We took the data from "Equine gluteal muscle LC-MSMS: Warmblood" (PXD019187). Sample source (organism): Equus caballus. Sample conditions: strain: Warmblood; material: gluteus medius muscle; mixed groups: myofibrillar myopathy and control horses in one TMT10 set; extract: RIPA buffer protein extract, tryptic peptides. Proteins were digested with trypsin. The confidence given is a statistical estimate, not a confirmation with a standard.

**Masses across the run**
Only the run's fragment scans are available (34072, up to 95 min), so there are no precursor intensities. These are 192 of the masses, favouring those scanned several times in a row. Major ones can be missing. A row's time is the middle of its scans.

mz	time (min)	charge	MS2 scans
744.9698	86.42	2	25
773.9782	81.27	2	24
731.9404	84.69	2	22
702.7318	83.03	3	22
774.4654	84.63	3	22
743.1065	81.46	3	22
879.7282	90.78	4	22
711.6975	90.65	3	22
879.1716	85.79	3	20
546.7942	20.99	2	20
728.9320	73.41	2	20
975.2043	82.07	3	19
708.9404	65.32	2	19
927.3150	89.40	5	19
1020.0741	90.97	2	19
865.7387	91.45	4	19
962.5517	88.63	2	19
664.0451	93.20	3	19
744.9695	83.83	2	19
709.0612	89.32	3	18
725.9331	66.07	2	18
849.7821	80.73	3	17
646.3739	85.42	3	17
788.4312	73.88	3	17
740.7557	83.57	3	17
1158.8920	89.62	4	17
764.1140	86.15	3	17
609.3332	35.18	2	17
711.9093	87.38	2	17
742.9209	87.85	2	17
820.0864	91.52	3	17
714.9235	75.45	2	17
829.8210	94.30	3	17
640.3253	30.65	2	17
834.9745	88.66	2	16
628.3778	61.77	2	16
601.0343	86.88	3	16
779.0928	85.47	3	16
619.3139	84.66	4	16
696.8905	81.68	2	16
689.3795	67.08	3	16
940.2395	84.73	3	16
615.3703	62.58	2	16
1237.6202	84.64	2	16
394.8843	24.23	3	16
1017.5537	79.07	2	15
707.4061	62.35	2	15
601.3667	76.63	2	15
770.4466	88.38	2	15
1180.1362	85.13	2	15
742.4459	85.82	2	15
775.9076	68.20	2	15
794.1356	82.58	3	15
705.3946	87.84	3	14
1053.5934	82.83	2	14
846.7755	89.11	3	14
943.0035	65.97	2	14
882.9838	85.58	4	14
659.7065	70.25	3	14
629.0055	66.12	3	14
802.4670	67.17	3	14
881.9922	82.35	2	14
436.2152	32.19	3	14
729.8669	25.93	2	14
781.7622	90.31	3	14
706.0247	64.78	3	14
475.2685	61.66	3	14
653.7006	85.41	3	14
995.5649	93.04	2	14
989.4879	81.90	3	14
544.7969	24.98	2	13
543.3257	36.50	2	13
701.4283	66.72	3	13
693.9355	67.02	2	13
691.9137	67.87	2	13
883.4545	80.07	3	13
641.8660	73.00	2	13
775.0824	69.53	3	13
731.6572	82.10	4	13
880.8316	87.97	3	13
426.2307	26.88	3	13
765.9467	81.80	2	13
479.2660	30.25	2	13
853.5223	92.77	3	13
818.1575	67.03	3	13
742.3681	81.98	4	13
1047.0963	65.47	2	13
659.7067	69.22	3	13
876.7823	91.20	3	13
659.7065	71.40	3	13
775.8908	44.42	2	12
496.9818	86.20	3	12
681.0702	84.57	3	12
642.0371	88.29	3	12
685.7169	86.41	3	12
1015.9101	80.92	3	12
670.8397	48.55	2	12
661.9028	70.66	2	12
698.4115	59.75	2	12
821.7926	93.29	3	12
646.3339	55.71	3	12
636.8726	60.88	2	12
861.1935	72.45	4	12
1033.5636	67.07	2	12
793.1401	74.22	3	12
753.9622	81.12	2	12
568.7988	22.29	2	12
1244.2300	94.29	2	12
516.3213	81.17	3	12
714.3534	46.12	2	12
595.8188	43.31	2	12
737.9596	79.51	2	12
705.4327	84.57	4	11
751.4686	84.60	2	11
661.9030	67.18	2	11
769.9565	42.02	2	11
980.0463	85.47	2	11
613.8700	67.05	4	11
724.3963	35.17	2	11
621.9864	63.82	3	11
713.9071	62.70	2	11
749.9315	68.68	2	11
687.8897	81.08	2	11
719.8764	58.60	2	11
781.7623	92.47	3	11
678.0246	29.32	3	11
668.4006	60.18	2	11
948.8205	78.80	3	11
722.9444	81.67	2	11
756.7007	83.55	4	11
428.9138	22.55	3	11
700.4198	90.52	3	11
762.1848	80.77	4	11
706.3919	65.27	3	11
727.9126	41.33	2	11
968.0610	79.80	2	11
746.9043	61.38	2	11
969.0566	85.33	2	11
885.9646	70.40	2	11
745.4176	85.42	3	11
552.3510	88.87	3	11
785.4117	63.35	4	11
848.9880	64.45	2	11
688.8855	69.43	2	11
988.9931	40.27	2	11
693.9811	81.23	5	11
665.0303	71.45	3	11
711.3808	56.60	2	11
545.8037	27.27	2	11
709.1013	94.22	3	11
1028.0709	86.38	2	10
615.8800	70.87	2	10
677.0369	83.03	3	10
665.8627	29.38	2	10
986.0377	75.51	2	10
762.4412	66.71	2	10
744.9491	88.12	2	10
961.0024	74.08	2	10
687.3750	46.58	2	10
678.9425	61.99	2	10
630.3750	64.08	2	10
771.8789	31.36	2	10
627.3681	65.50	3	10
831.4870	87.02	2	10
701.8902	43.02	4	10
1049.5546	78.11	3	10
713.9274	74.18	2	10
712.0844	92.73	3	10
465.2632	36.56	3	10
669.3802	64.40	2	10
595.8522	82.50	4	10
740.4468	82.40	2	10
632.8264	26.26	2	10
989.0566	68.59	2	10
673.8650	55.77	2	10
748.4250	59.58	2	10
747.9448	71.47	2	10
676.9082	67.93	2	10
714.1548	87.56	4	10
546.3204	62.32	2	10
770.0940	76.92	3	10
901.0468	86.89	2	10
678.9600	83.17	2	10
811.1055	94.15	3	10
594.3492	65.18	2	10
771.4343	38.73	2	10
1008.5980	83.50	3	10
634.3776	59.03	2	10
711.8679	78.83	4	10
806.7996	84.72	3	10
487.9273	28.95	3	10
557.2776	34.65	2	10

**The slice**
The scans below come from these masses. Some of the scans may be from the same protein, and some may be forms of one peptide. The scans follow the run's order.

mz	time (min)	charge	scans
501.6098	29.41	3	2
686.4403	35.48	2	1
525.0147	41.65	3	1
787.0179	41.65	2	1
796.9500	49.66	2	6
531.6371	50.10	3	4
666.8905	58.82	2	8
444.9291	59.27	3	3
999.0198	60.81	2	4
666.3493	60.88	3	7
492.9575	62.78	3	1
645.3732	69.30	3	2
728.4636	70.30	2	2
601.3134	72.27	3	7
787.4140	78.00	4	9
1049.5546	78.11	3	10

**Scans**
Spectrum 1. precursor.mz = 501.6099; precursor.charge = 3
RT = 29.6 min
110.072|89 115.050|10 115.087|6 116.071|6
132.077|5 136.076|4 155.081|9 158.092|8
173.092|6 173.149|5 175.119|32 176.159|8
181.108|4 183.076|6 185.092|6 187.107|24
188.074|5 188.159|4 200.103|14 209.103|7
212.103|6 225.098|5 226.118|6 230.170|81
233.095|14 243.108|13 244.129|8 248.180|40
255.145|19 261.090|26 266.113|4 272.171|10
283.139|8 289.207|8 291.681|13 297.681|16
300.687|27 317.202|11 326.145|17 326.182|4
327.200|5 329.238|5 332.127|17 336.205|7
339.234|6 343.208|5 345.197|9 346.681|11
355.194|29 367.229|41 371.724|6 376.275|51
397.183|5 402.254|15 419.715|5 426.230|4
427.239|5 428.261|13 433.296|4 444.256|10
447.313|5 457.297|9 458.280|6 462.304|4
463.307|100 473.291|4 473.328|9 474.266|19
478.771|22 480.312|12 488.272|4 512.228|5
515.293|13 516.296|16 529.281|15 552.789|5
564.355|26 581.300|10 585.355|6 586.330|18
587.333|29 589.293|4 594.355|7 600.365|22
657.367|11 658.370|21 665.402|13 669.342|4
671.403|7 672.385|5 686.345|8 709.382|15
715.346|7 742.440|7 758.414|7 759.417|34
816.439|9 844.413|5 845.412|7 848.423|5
Match: [+229.1629]-HLNDETTSK[+229.1629] (prob. 0.99)
Annotated peaks: {"y1": 376.275, "y2": 463.307, "y3": 564.355, "y4": 665.402, "b1": 367.229, "b2": 480.312, "b3": 594.355, "b3^2+": 297.681, "b4": 709.382, "b4^2+": 355.194, "b5^2+": 419.715, "b2-H2O": 462.304, "b4-NH3^2+": 346.681, "a1": 339.234, "immonium H": 110.072, "intact tag": 230.170}

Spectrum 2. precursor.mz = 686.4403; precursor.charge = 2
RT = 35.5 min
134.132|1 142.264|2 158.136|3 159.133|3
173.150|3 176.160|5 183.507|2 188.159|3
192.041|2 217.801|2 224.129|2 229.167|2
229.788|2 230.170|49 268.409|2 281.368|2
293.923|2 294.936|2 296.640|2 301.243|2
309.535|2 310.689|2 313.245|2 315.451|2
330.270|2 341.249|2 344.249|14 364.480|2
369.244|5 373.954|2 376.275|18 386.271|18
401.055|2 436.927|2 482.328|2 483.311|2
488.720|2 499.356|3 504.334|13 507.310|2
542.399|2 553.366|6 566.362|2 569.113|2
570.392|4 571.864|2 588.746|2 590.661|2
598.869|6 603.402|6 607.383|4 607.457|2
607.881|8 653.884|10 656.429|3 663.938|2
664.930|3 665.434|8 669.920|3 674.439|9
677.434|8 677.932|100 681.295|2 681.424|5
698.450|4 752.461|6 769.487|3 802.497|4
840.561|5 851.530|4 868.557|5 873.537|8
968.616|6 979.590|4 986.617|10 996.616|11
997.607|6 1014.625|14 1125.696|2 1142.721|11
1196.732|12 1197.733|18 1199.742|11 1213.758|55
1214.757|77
Match: [+229.1629]-RIAQAVQK[+229.1629] (prob. 0.99)
Annotated peaks: {"y1": 376.275, "y2": 504.334, "y3": 603.402, "y4": 674.439, "y5": 802.497, "y6": 873.537, "y7": 986.617, "b1": 386.271, "b2": 499.356, "b3": 570.392, "b4": 698.450, "b5": 769.487, "b6": 868.557, "b7": 996.616, "y4-H2O": 656.429, "b2-NH3": 482.328, "b3-NH3": 553.366, "b4-NH3": 681.424, "b5-NH3": 752.461, "b6-NH3": 851.530, "b7-NH3": 979.590, "a3": 542.399, "a6": 840.561, "a7": 968.616, "precursor-H2O^2+": 677.434, "precursor-NH3^2+": 677.932, "intact tag": 230.170}

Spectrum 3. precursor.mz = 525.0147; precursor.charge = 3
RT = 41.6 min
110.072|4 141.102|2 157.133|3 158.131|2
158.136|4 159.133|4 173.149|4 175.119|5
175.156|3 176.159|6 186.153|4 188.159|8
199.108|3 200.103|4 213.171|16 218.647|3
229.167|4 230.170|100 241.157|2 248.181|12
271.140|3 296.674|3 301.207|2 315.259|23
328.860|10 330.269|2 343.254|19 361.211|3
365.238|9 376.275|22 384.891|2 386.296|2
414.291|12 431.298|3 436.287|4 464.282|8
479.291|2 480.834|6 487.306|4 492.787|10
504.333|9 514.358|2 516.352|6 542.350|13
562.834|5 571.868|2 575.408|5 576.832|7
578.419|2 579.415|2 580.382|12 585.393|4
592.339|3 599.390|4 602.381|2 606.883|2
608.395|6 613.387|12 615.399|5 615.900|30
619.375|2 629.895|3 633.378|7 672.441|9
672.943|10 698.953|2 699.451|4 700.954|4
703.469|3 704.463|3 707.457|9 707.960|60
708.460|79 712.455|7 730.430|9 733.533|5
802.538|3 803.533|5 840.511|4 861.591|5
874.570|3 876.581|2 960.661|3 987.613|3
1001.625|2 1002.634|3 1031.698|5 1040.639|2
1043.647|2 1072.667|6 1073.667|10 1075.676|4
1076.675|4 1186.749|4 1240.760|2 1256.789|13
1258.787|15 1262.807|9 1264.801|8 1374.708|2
Match: [+229.1629]-IAQAVQK[+229.1629]K[+229.1629] (prob. 0.99)
Annotated peaks: {"y1": 376.275, "y2": 733.533, "y3": 861.591, "y3^2+": 431.298, "y4": 960.661, "y4^2+": 480.834, "y5": 1031.698, "y5^2+": 516.352, "y6^2+": 580.382, "y7^2+": 615.900, "b1": 343.254, "b2": 414.291, "b3": 542.350, "b4": 613.387, "b5": 712.455, "b6": 840.511, "b7^2+": 599.390, "y6-NH3^2+": 571.868, "a1": 315.259, "a2": 386.296, "a3": 514.358, "a4": 585.393, "int(AQA)": 271.140, "intact tag": 230.170}

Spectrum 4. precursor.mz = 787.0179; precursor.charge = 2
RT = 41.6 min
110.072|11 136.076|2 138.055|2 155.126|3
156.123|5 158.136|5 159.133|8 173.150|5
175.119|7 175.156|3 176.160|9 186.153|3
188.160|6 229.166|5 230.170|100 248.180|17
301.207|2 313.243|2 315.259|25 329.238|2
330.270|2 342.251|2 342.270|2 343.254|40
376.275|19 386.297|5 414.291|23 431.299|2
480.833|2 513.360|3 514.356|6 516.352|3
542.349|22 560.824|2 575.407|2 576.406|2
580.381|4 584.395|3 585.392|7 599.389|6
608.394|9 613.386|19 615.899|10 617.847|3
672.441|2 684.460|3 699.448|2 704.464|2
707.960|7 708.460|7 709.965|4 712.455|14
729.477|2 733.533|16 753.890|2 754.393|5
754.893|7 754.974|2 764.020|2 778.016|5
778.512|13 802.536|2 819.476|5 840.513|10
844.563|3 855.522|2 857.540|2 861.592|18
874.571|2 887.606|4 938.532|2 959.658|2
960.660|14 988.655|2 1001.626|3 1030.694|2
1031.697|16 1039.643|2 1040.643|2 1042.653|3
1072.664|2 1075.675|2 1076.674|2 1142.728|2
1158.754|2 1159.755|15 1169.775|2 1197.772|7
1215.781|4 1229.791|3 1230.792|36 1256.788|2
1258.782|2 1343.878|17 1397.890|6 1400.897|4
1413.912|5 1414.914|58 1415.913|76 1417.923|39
The same neutral mass as scan 3, at another charge and at about the same time. Recurring here: that scan's y2, y3, y4, y4^2+, y5, y5^2+, y6^2+ and y7^2+.
Match: [+229.1629]-IAQAVQK[+229.1629]K[+229.1629] (prob. 0.99)
Annotated peaks: {"y1": 376.275, "y2": 733.533, "y3": 861.592, "y4": 960.660, "y4^2+": 480.833, "y5": 1031.697, "y5^2+": 516.352, "y6": 1159.755, "y6^2+": 580.381, "y7": 1230.792, "y7^2+": 615.899, "b1": 343.254, "b2": 414.291, "b3": 542.349, "b4": 613.386, "b5": 712.455, "b6": 840.513, "b7": 1197.772, "b7^2+": 599.389, "y3-NH3": 844.563, "y6-NH3": 1142.728, "a1": 315.259, "a2": 386.297, "a3": 514.356, "a4": 585.392, "a5": 684.460, "a7": 1169.775, "precursor-H2O^2+": 778.016, "precursor-NH3^2+": 778.512, "intact tag": 230.170}

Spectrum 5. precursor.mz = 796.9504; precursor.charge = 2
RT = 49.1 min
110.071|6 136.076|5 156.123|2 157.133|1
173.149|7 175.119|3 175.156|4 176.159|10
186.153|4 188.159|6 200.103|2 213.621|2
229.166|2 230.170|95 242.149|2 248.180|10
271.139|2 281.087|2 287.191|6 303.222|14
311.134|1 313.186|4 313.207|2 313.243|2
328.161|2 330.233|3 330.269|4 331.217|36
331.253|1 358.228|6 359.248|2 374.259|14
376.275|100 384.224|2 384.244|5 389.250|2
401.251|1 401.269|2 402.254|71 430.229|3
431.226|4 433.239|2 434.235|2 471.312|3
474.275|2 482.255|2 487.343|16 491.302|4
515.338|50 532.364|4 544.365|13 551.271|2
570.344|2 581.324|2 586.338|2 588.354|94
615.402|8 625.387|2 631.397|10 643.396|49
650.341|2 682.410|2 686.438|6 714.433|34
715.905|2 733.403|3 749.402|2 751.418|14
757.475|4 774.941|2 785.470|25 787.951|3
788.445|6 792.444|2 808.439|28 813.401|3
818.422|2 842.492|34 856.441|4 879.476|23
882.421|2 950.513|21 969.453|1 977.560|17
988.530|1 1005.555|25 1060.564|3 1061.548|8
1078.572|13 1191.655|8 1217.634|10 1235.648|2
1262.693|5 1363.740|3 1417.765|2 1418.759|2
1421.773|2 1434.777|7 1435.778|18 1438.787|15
Match: [+229.1629]-TAIQAAGYPDK[+229.1629] (prob. 0.99)
Annotated peaks: {"y1": 376.275, "y2": 491.302, "y3": 588.354, "y4": 751.418, "y5": 808.439, "y6": 879.476, "y7": 950.513, "y8": 1078.572, "y9": 1191.655, "y10": 1262.693, "b1": 331.217, "b2": 402.254, "b3": 515.338, "b4": 643.396, "b5": 714.433, "b6": 785.470, "b7": 842.492, "b8": 1005.555, "b10": 1217.634, "y1-NH3": 359.248, "y2-NH3": 474.275, "y3-H2O": 570.344, "y4-H2O": 733.403, "y8-H2O": 1060.564, "y8-NH3": 1061.548, "b2-H2O": 384.244, "b4-H2O": 625.387, "b8-NH3": 988.530, "a1": 303.222, "a2": 374.259, "a3": 487.343, "a4": 615.402, "a5": 686.438, "a6": 757.475, "a8": 977.560, "precursor-H2O^2+": 787.951, "precursor-NH3^2+": 788.445, "int(QA)": 200.103, "int(IQ)": 242.149, "int(QAA)": 271.139, "int(AIQ)": 313.186, "int(QAAG)": 328.161, "int(AIQA)": 384.224, "immonium Y": 136.076, "intact tag": 230.170}

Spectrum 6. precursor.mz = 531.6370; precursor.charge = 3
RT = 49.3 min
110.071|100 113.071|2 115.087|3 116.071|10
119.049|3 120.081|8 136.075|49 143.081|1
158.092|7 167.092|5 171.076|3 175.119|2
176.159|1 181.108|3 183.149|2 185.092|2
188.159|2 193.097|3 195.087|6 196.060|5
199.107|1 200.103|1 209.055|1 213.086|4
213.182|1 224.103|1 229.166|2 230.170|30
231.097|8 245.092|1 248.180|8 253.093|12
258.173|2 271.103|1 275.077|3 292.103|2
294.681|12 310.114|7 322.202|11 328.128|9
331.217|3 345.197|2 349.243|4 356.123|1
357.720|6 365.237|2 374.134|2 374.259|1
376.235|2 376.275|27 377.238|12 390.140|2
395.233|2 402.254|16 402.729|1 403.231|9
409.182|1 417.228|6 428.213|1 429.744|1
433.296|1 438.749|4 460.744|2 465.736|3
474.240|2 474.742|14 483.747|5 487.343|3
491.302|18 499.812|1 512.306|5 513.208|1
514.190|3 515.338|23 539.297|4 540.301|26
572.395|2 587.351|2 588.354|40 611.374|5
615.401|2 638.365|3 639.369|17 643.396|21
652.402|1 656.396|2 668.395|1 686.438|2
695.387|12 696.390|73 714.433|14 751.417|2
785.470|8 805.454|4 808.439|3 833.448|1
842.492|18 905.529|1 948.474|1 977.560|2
Same neutral mass as scan 5, at another charge and at about the same time. The peaks in common include that scan's b5, b6, b7, y1, y2, y3, y4 and y5.
Match: [+229.1629]-TAIQAAGYPDK[+229.1629] (prob. 0.99)
Annotated peaks: {"y1": 376.275, "y2": 491.302, "y3": 588.354, "y3^2+": 294.681, "y4": 751.417, "y5": 808.439, "b1": 331.217, "b2": 402.254, "b3": 515.338, "b4": 643.396, "b5": 714.433, "b6": 785.470, "b7": 842.492, "a2": 374.259, "a3": 487.343, "a4": 615.401, "a5": 686.438, "int(AAG)": 200.103, "immonium Y": 136.075, "intact tag": 230.170}

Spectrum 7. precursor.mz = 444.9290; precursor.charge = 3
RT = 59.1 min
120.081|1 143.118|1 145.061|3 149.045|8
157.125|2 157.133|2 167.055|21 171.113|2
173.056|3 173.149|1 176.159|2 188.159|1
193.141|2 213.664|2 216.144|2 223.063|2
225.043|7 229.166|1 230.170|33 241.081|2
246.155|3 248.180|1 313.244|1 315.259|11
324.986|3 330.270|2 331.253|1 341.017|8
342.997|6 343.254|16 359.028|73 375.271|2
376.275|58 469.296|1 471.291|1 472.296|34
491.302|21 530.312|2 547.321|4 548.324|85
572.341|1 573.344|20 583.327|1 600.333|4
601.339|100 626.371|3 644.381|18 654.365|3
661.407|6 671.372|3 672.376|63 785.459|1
Match: [+229.1629]-IEEALGDK[+229.1629] (prob. 0.99)
Annotated peaks: {"y1": 376.275, "y2": 491.302, "y2^2+": 246.155, "y3": 548.324, "y4": 661.407, "b1": 343.254, "b2": 472.296, "b3": 601.339, "b4": 672.376, "b5": 785.459, "y3-H2O": 530.312, "y4-NH3": 644.381, "b3-H2O": 583.327, "b4-H2O": 654.365, "a1": 315.259, "a3": 573.344, "int(LG-CO)": 143.118, "int(GD-CO)": 145.061, "int(LG)": 171.113, "int(GD)": 173.056, "intact tag": 230.170}

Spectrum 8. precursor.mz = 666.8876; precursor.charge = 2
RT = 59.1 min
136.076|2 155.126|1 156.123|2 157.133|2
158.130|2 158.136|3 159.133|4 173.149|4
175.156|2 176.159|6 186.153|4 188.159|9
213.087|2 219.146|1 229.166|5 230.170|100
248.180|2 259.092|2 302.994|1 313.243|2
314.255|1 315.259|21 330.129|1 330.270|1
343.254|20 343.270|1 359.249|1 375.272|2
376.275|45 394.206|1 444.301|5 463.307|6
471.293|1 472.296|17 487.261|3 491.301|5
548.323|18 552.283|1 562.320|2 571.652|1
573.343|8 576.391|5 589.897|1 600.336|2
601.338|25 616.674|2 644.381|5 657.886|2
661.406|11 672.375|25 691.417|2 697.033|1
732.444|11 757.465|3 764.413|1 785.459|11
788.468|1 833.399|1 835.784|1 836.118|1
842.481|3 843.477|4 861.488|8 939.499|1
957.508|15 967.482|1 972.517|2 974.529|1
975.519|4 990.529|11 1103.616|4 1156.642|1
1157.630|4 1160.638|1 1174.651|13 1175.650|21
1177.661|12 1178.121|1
Same neutral mass as scan 7, in a different charge state and at about the same time. Shared peaks include scan 7's b2, b3, b4, b5, y1, y2, y3 and y4.
Match: [+229.1629]-IEEALGDK[+229.1629] (prob. 0.99)
Annotated peaks: {"y1": 376.275, "y2": 491.301, "y3": 548.323, "y4": 661.406, "y5": 732.444, "y6": 861.488, "y7": 990.529, "b1": 343.254, "b2": 472.296, "b3": 601.338, "b4": 672.375, "b5": 785.459, "b6": 842.481, "b7": 957.508, "y1-NH3": 359.249, "y4-NH3": 644.381, "y6-H2O": 843.477, "y7-H2O": 972.517, "b7-H2O": 939.499, "a1": 315.259, "a2": 444.301, "a3": 573.343, "a5": 757.465, "precursor-H2O^2+": 657.886, "int(EE)": 259.092, "int(EEA)": 330.129, "intact tag": 230.170}

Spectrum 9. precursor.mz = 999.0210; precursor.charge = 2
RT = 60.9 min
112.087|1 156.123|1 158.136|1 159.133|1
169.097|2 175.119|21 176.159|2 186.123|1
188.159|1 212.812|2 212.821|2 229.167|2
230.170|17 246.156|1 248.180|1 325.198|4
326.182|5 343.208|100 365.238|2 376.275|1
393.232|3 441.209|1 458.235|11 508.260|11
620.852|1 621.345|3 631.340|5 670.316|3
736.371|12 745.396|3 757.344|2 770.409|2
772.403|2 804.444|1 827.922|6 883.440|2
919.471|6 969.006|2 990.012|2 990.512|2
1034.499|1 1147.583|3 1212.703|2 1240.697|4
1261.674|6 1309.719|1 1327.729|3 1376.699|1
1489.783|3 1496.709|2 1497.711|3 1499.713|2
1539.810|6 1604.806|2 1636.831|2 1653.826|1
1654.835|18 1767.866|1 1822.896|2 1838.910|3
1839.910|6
Match: [+229.1629]-YDLDFK[+229.1629]SPDDPAR (prob. 0.99)
Annotated peaks: {"y1": 175.119, "y2": 246.156, "y3": 343.208, "y4": 458.235, "y6": 670.316, "y7": 757.344, "y9": 1261.674, "y9^2+": 631.340, "y10": 1376.699, "y11": 1489.783, "y11^2+": 745.396, "y12": 1604.806, "b1": 393.232, "b2": 508.260, "b3": 621.345, "b4": 736.371, "b5": 883.440, "b6": 1240.697, "b6^2+": 620.852, "b7": 1327.729, "b9": 1539.810, "b9^2+": 770.409, "b10": 1654.835, "b10^2+": 827.922, "y3-H2O": 325.198, "y3-NH3": 326.182, "y4-NH3": 441.209, "b7-H2O": 1309.719, "b10-H2O": 1636.831, "a1": 365.238, "a6": 1212.703, "precursor-H2O^2+": 990.012, "precursor-NH3^2+": 990.512, "int(PA)": 169.097, "immonium R-NH3": 112.087, "intact tag": 230.170}

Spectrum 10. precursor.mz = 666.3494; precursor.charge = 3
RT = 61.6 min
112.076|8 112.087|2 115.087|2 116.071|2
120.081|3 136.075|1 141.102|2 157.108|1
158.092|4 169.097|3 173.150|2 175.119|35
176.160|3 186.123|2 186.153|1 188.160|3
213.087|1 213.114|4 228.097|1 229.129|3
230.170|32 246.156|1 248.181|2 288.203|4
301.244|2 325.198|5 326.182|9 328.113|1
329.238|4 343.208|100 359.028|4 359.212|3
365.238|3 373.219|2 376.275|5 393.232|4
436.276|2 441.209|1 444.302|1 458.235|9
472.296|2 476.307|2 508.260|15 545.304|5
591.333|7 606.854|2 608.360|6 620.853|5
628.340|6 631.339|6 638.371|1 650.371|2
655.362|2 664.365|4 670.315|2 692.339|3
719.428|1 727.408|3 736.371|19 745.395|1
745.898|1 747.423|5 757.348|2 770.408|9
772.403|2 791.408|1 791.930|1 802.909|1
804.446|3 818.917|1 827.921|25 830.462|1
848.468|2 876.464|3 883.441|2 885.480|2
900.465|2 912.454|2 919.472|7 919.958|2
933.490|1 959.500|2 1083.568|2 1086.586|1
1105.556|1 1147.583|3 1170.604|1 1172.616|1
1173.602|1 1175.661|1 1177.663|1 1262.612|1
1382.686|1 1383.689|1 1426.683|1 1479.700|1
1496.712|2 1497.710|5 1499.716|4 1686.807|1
The same neutral mass as scan 9, in a different charge state. Shared peaks include scan 9's y1, y2, y3, y4, y6, y7, y9^2+ and y11^2+.
Match: [+229.1629]-YDLDFK[+229.1629]SPDDPAR (prob. 0.99)
Annotated peaks: {"y1": 175.119, "y2": 246.156, "y3": 343.208, "y4": 458.235, "y6": 670.315, "y7": 757.348, "y9^2+": 631.339, "y11^2+": 745.395, "y12^2+": 802.909, "b1": 393.232, "b2": 508.260, "b4": 736.371, "b5": 883.441, "b6^2+": 620.853, "b7^2+": 664.365, "b9^2+": 770.408, "b10^2+": 827.921, "y1-H2O": 157.108, "y1-NH3": 158.092, "y2-NH3": 229.129, "y3-H2O": 325.198, "y3-NH3": 326.182, "y4-NH3": 441.209, "b7-H2O^2+": 655.362, "b10-H2O^2+": 818.917, "a1": 365.238, "int(PA-CO)": 141.102, "int(PA)": 169.097, "int(PD)": 213.087, "int(PDD)": 328.113, "immonium R-NH3": 112.087, "immonium F": 120.081, "immonium Y": 136.075, "intact tag": 230.170, "y11^2+ iso1": 745.898}

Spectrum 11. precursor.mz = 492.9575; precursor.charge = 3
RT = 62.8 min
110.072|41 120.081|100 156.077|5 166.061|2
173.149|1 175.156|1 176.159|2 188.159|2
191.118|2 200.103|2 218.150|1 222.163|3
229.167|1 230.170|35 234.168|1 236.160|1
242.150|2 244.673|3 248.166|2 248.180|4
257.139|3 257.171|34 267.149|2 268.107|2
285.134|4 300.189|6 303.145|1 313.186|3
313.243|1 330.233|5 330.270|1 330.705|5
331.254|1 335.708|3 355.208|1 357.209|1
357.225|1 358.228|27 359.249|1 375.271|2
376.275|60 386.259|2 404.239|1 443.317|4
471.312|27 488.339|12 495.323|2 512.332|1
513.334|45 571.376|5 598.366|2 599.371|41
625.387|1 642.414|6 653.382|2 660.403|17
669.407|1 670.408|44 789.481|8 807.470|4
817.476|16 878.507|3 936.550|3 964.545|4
Match: [+229.1629]-QLQAFFHK[+229.1629] (prob. 0.99)
Annotated peaks: {"y1": 376.275, "y2": 513.334, "y2^2+": 257.171, "y3": 660.403, "y3^2+": 330.705, "y4": 807.470, "y4^2+": 404.239, "y5": 878.507, "b1": 358.228, "b2": 471.312, "b3": 599.371, "b4": 670.408, "b5": 817.476, "b6": 964.545, "y1-NH3": 359.249, "y2-H2O": 495.323, "b4-NH3": 653.382, "a1": 330.233, "a2": 443.317, "a3": 571.376, "a4": 642.414, "a5": 789.481, "a6": 936.550, "int(QA)": 200.103, "int(LQ)": 242.150, "int(FH-CO)": 257.139, "int(FH)": 285.134, "int(LQA)": 313.186, "immonium H": 110.072, "immonium F": 120.081, "intact tag": 230.170}

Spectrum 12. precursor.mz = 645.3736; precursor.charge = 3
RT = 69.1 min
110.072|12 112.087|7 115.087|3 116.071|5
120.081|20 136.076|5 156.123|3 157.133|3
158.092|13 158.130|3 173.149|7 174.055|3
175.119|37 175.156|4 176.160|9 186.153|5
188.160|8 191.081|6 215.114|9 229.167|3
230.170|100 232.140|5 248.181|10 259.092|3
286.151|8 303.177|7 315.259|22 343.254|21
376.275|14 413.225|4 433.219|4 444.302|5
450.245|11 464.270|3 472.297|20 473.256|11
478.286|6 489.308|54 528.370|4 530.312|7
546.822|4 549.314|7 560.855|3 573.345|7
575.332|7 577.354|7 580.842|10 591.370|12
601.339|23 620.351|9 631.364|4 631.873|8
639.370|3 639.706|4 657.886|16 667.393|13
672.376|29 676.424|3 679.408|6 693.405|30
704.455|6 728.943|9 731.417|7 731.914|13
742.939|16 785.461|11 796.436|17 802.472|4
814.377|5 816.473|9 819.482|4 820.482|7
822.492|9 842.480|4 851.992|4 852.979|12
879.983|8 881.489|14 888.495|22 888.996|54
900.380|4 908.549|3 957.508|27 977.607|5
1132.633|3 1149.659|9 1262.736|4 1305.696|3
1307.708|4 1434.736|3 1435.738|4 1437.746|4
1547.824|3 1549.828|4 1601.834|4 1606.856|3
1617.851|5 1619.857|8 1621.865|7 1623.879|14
Compared with scan 7, this peptide measures about 601.33 Da heavier. The peaks in common include scan 7's b1, b2, b3, b4 and b5. Moved by the same mass, divided by the ion's charge: that scan's y1 to 977.607 (y7 here), y2^2+ to 546.822 (y8^2+ here), y3 to 1149.659 (y9 here), y4 to 1262.736 (y10 here).
Match: [+229.1629]-IEEALGDK[+229.1629]AVFAGR (prob. 0.99)
Annotated peaks: {"y1": 175.119, "y2": 232.140, "y3": 303.177, "y4": 450.245, "y5": 549.314, "y6": 620.351, "y7": 977.607, "y7^2+": 489.308, "y8^2+": 546.822, "y9": 1149.659, "y9^2+": 575.332, "y10": 1262.736, "y10^2+": 631.873, "y11^2+": 667.393, "y12^2+": 731.914, "y13^2+": 796.436, "b1": 343.254, "b2": 472.297, "b3": 601.339, "b4": 672.376, "b5": 785.461, "b6": 842.480, "b7": 957.508, "b8^2+": 657.886, "b9^2+": 693.405, "b10^2+": 742.939, "b11^2+": 816.473, "b12^2+": 851.992, "y1-NH3": 158.092, "y2-NH3": 215.114, "y3-NH3": 286.151, "y4-NH3": 433.219, "y9-NH3": 1132.633, "a1": 315.259, "a2": 444.302, "a3": 573.345, "precursor-H2O^3+": 639.370, "precursor-NH3^3+": 639.706, "int(EE)": 259.092, "int(K[+229.1629]AV)": 528.370, "int(GDK[+229.1629])": 530.312, "immonium R-NH3": 112.087, "immonium F": 120.081, "intact tag": 230.170}

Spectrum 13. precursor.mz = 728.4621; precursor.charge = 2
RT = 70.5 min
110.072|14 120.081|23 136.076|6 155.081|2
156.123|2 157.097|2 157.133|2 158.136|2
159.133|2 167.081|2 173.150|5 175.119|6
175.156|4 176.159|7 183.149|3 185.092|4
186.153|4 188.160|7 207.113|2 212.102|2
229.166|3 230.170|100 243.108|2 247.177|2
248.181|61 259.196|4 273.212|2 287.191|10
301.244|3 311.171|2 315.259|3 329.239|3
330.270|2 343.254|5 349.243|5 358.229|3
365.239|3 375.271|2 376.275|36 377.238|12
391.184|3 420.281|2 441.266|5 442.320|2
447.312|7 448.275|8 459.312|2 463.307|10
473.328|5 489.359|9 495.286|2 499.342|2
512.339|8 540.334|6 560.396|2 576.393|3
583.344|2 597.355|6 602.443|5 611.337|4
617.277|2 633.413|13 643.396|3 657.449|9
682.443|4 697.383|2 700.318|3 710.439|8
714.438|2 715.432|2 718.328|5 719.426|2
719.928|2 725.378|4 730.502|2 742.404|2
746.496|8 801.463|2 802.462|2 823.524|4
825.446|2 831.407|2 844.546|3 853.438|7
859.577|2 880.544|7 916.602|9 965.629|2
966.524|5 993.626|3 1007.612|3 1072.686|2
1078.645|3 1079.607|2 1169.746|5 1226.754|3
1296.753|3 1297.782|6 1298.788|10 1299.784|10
Match: [+229.1629]-GPGVGLLGISK[+229.1629] (prob. 0.99)
Annotated peaks: {"y1": 376.275, "y2": 463.307, "y3": 576.393, "y4": 633.413, "y5": 746.496, "y6": 859.577, "y7": 916.602, "y9": 1072.686, "y10": 1169.746, "b1": 287.191, "b3": 441.266, "b4": 540.334, "b5": 597.355, "b6": 710.439, "b7": 823.524, "b8": 880.544, "b9": 993.626, "y5-NH3^2+": 365.239, "a1": 259.196, "a4": 512.339, "a6": 682.443, "a9": 965.629, "int(PGVG)": 311.171, "intact tag": 230.170}

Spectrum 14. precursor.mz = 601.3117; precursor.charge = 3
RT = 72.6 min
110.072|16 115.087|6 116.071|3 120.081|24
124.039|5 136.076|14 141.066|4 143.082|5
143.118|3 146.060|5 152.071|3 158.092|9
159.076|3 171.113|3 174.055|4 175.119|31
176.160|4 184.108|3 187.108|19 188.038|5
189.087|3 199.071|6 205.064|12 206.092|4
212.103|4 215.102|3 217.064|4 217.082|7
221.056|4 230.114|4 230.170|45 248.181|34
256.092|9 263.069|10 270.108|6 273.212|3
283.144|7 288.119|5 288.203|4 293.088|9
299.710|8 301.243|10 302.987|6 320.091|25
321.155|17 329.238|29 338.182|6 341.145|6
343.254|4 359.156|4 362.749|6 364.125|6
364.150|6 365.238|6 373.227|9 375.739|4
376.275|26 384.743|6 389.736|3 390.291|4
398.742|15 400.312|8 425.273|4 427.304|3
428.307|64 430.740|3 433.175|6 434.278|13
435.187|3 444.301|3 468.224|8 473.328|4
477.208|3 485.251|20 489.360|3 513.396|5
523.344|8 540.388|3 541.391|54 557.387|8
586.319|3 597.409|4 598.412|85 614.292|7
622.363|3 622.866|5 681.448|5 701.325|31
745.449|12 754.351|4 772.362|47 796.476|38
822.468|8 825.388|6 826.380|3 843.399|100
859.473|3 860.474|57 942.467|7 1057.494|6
Match: [+229.1629]-VVIGM[+15.9949]DVAASEFYR (prob. 0.99)
Annotated peaks: {"y1": 175.119, "y2": 338.182, "y3": 485.251, "y4": 614.292, "y5": 701.325, "y6": 772.362, "y7": 843.399, "y8": 942.467, "y9": 1057.494, "b1": 329.238, "b2": 428.307, "b3": 541.391, "b4": 598.412, "b5": 745.449, "b6": 860.474, "y1-NH3": 158.092, "y2-NH3": 321.155, "y3-NH3": 468.224, "y6-H2O": 754.351, "y7-H2O": 825.388, "y7-NH3": 826.380, "b5-CH4SO": 681.448, "b6-CH4SO": 796.476, "a1": 301.243, "a2": 400.312, "a3": 513.396, "int(AA-CO)": 115.087, "int(AS-H2O)": 141.066, "int(AA)": 143.082, "int(IG-CO)": 143.118, "int(AS)": 159.076, "int(IG)": 171.113, "int(DV-CO)": 187.108, "int(SE-CO)": 189.087, "int(SE-H2O)": 199.071, "int(GM[+15.9949])": 205.064, "int(AAS-H2O)": 212.103, "int(DV)": 215.102, "int(SE)": 217.082, "int(AAS)": 230.114, "int(M[+15.9949]D)": 263.069, "int(ASE-H2O)": 270.108, "int(ASE)": 288.119, "int(GM[+15.9949]D)": 320.091, "int(AASE)": 359.156, "int(SEF)": 364.150, "int(IGM[+15.9949]D)": 433.175, "int(ASEF)": 435.187, "immonium F": 120.081, "immonium Y": 136.076, "intact tag": 230.170}

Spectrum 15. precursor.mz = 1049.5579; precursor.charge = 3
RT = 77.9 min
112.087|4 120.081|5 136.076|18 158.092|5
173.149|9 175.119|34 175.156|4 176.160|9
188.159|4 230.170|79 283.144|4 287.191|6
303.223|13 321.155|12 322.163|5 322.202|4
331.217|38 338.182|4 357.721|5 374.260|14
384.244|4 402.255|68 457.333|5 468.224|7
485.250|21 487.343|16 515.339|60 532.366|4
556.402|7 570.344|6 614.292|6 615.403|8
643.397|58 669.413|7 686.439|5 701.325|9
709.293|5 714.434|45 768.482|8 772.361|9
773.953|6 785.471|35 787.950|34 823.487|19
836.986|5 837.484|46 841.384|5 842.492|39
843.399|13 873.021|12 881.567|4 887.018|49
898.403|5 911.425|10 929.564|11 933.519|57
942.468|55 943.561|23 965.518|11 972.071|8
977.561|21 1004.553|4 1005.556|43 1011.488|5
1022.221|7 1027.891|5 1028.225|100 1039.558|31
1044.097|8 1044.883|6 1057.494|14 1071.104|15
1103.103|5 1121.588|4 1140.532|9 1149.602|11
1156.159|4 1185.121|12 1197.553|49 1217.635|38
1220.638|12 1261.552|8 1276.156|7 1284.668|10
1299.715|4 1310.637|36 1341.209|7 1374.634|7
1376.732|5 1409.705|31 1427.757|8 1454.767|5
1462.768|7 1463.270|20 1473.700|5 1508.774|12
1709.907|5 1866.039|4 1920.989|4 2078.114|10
Against scan 14, the neutral mass is about 1344.74 Da heavier. Shared peaks include scan 14's y2, y3, y4, y5, y6, y7, y8 and y9.
Match: [+229.1629]-TAIQAAGYPDK[+229.1629]VVIGM[+15.9949]DVAASEFYR (prob. 0.99)
Annotated peaks: {"y1": 175.119, "y2": 338.182, "y3": 485.250, "y4": 614.292, "y5": 701.325, "y6": 772.361, "y7": 843.399, "y8": 942.468, "y9": 1057.494, "y11": 1261.552, "y12": 1374.634, "y13": 1473.700, "y15^2+": 965.518, "b1": 331.217, "b2": 402.255, "b3": 515.339, "b4": 643.397, "b5": 714.434, "b6": 785.471, "b7": 842.492, "b8": 1005.556, "b10": 1217.635, "b11^2+": 787.950, "b12^2+": 837.484, "b13^2+": 887.018, "b14^2+": 943.561, "b15^2+": 972.071, "b17^2+": 1103.103, "y1-NH3": 158.092, "y2-NH3": 321.155, "y3-NH3": 468.224, "y10-CH4SO": 1140.532, "y11-CH4SO": 1197.553, "y12-CH4SO": 1310.637, "y13-CH4SO": 1409.705, "y14-CH4SO": 1508.774, "y15-CH4SO": 1866.039, "y15-CH4SO^2+": 933.519, "y17-CH4SO": 2078.114, "b2-H2O": 384.244, "a1": 303.223, "a2": 374.260, "a3": 487.343, "a4": 615.403, "a5": 686.439, "a8": 977.561, "precursor-CH4SO^3+": 1028.225, "int(K[+229.1629]V)": 457.333, "int(K[+229.1629]VV)": 556.402, "int(PDK[+229.1629])": 570.344, "int(PDK[+229.1629]V)": 669.413, "int(PDK[+229.1629]VV)": 768.482, "int(PDK[+229.1629]VVI)": 881.567, "immonium R-NH3": 112.087, "immonium F": 120.081, "immonium Y": 136.076, "intact tag": 230.170}

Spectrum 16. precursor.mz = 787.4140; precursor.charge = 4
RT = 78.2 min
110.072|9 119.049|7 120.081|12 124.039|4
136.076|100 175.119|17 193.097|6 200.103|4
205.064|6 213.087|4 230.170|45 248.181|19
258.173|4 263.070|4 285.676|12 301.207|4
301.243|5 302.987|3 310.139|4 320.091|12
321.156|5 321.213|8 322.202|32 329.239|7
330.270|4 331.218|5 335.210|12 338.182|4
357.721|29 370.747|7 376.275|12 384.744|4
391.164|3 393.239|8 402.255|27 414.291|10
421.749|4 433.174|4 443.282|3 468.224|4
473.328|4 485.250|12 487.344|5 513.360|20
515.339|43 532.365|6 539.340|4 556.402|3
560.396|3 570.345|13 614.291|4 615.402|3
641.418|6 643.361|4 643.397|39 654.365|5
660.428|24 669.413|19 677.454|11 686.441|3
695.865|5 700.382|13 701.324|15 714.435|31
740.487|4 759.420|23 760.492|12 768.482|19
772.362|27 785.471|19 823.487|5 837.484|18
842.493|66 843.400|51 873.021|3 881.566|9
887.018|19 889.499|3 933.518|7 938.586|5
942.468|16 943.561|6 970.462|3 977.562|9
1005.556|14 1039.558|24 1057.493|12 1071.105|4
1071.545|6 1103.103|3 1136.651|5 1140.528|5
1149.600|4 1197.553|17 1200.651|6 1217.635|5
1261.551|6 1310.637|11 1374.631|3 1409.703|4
The same neutral mass as scan 15, at another charge and at about the same time. The peaks in common include scan 15's y4, y5, y6, y7, y8, y9, y11 and y12.
Match: [+229.1629]-TAIQAAGYPDK[+229.1629]VVIGM[+15.9949]DVAASEFYR (prob. 0.99)
Annotated peaks: {"y1": 175.119, "y2": 338.182, "y3": 485.250, "y4": 614.291, "y5": 701.324, "y6": 772.362, "y7": 843.400, "y8": 942.468, "y9": 1057.493, "y11": 1261.551, "y12": 1374.631, "b1": 331.218, "b2": 402.255, "b3": 515.339, "b4": 643.397, "b5": 714.435, "b6": 785.471, "b7": 842.493, "b8": 1005.556, "b10": 1217.635, "b12^2+": 837.484, "b13^2+": 887.018, "b14^2+": 943.561, "b17^2+": 1103.103, "y2-NH3": 321.156, "y3-NH3": 468.224, "y10-CH4SO": 1140.528, "y11-CH4SO": 1197.553, "y12-CH4SO": 1310.637, "y13-CH4SO": 1409.703, "a3": 487.344, "a4": 615.402, "a5": 686.441, "a8": 977.562, "int(QA)": 200.103, "int(GM[+15.9949])": 205.064, "int(PD)": 213.087, "int(M[+15.9949]D)": 263.070, "int(GM[+15.9949]D)": 320.091, "int(GYPD)": 433.174, "int(K[+229.1629]VV)": 556.402, "int(PDK[+229.1629])": 570.345, "int(PDK[+229.1629]V)": 669.413, "int(PDK[+229.1629]VV)": 768.482, "int(PDK[+229.1629]VVI)": 881.566, "immonium F": 120.081, "immonium Y": 136.076, "intact tag": 230.170}

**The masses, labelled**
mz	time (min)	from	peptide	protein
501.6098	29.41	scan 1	[+229.1629]-HLNDETTSK[+229.1629]	CYRIB
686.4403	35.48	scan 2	[+229.1629]-RIAQAVQK[+229.1629]	ENO3
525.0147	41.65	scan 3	[+229.1629]-IAQAVQK[+229.1629]K[+229.1629]	ENO3
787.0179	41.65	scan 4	[+229.1629]-IAQAVQK[+229.1629]K[+229.1629]	ENO3
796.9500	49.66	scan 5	[+229.1629]-TAIQAAGYPDK[+229.1629]	ENO3
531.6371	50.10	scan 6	[+229.1629]-TAIQAAGYPDK[+229.1629]	ENO3
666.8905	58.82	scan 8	[+229.1629]-IEEALGDK[+229.1629]	ENO3
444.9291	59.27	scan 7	[+229.1629]-IEEALGDK[+229.1629]	ENO3
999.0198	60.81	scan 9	[+229.1629]-YDLDFK[+229.1629]SPDDPAR	ENO3
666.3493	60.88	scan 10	[+229.1629]-YDLDFK[+229.1629]SPDDPAR	ENO3
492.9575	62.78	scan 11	[+229.1629]-QLQAFFHK[+229.1629]	BAAT/Acyl-CoA thioester hydrolase C-terminal domain-containing protein (A0A3Q2HLK6)
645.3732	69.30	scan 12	[+229.1629]-IEEALGDK[+229.1629]AVFAGR	ENO3
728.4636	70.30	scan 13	[+229.1629]-GPGVGLLGISK[+229.1629]	BAAT/Acyl-CoA thioester hydrolase C-terminal domain-containing protein (A0A3Q2HLK6)
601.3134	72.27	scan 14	[+229.1629]-VVIGM[+15.9949]DVAASEFYR	ENO3
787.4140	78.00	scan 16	[+229.1629]-TAIQAAGYPDK[+229.1629]VVIGM[+15.9949]DVAASEFYR	ENO3
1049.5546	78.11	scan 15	[+229.1629]-TAIQAAGYPDK[+229.1629]VVIGM[+15.9949]DVAASEFYR	ENO3

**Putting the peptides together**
- Scans 2, 3, 4, 5, 6, 7, 8, 9, 10, 12, 14, 15 and 16: 8 peptides of Beta-enolase (ENO3, F7C959). These scans cover residues 243-267, 271-283, 341-349 and 427-440 of its 448 residues.
- Scans 11 and 13: 2 peptides of BAAT/Acyl-CoA thioester hydrolase C-terminal domain-containing protein (A0A3Q2HLK6). These scans cover residues 72-82 and 250-257 of its 265 residues.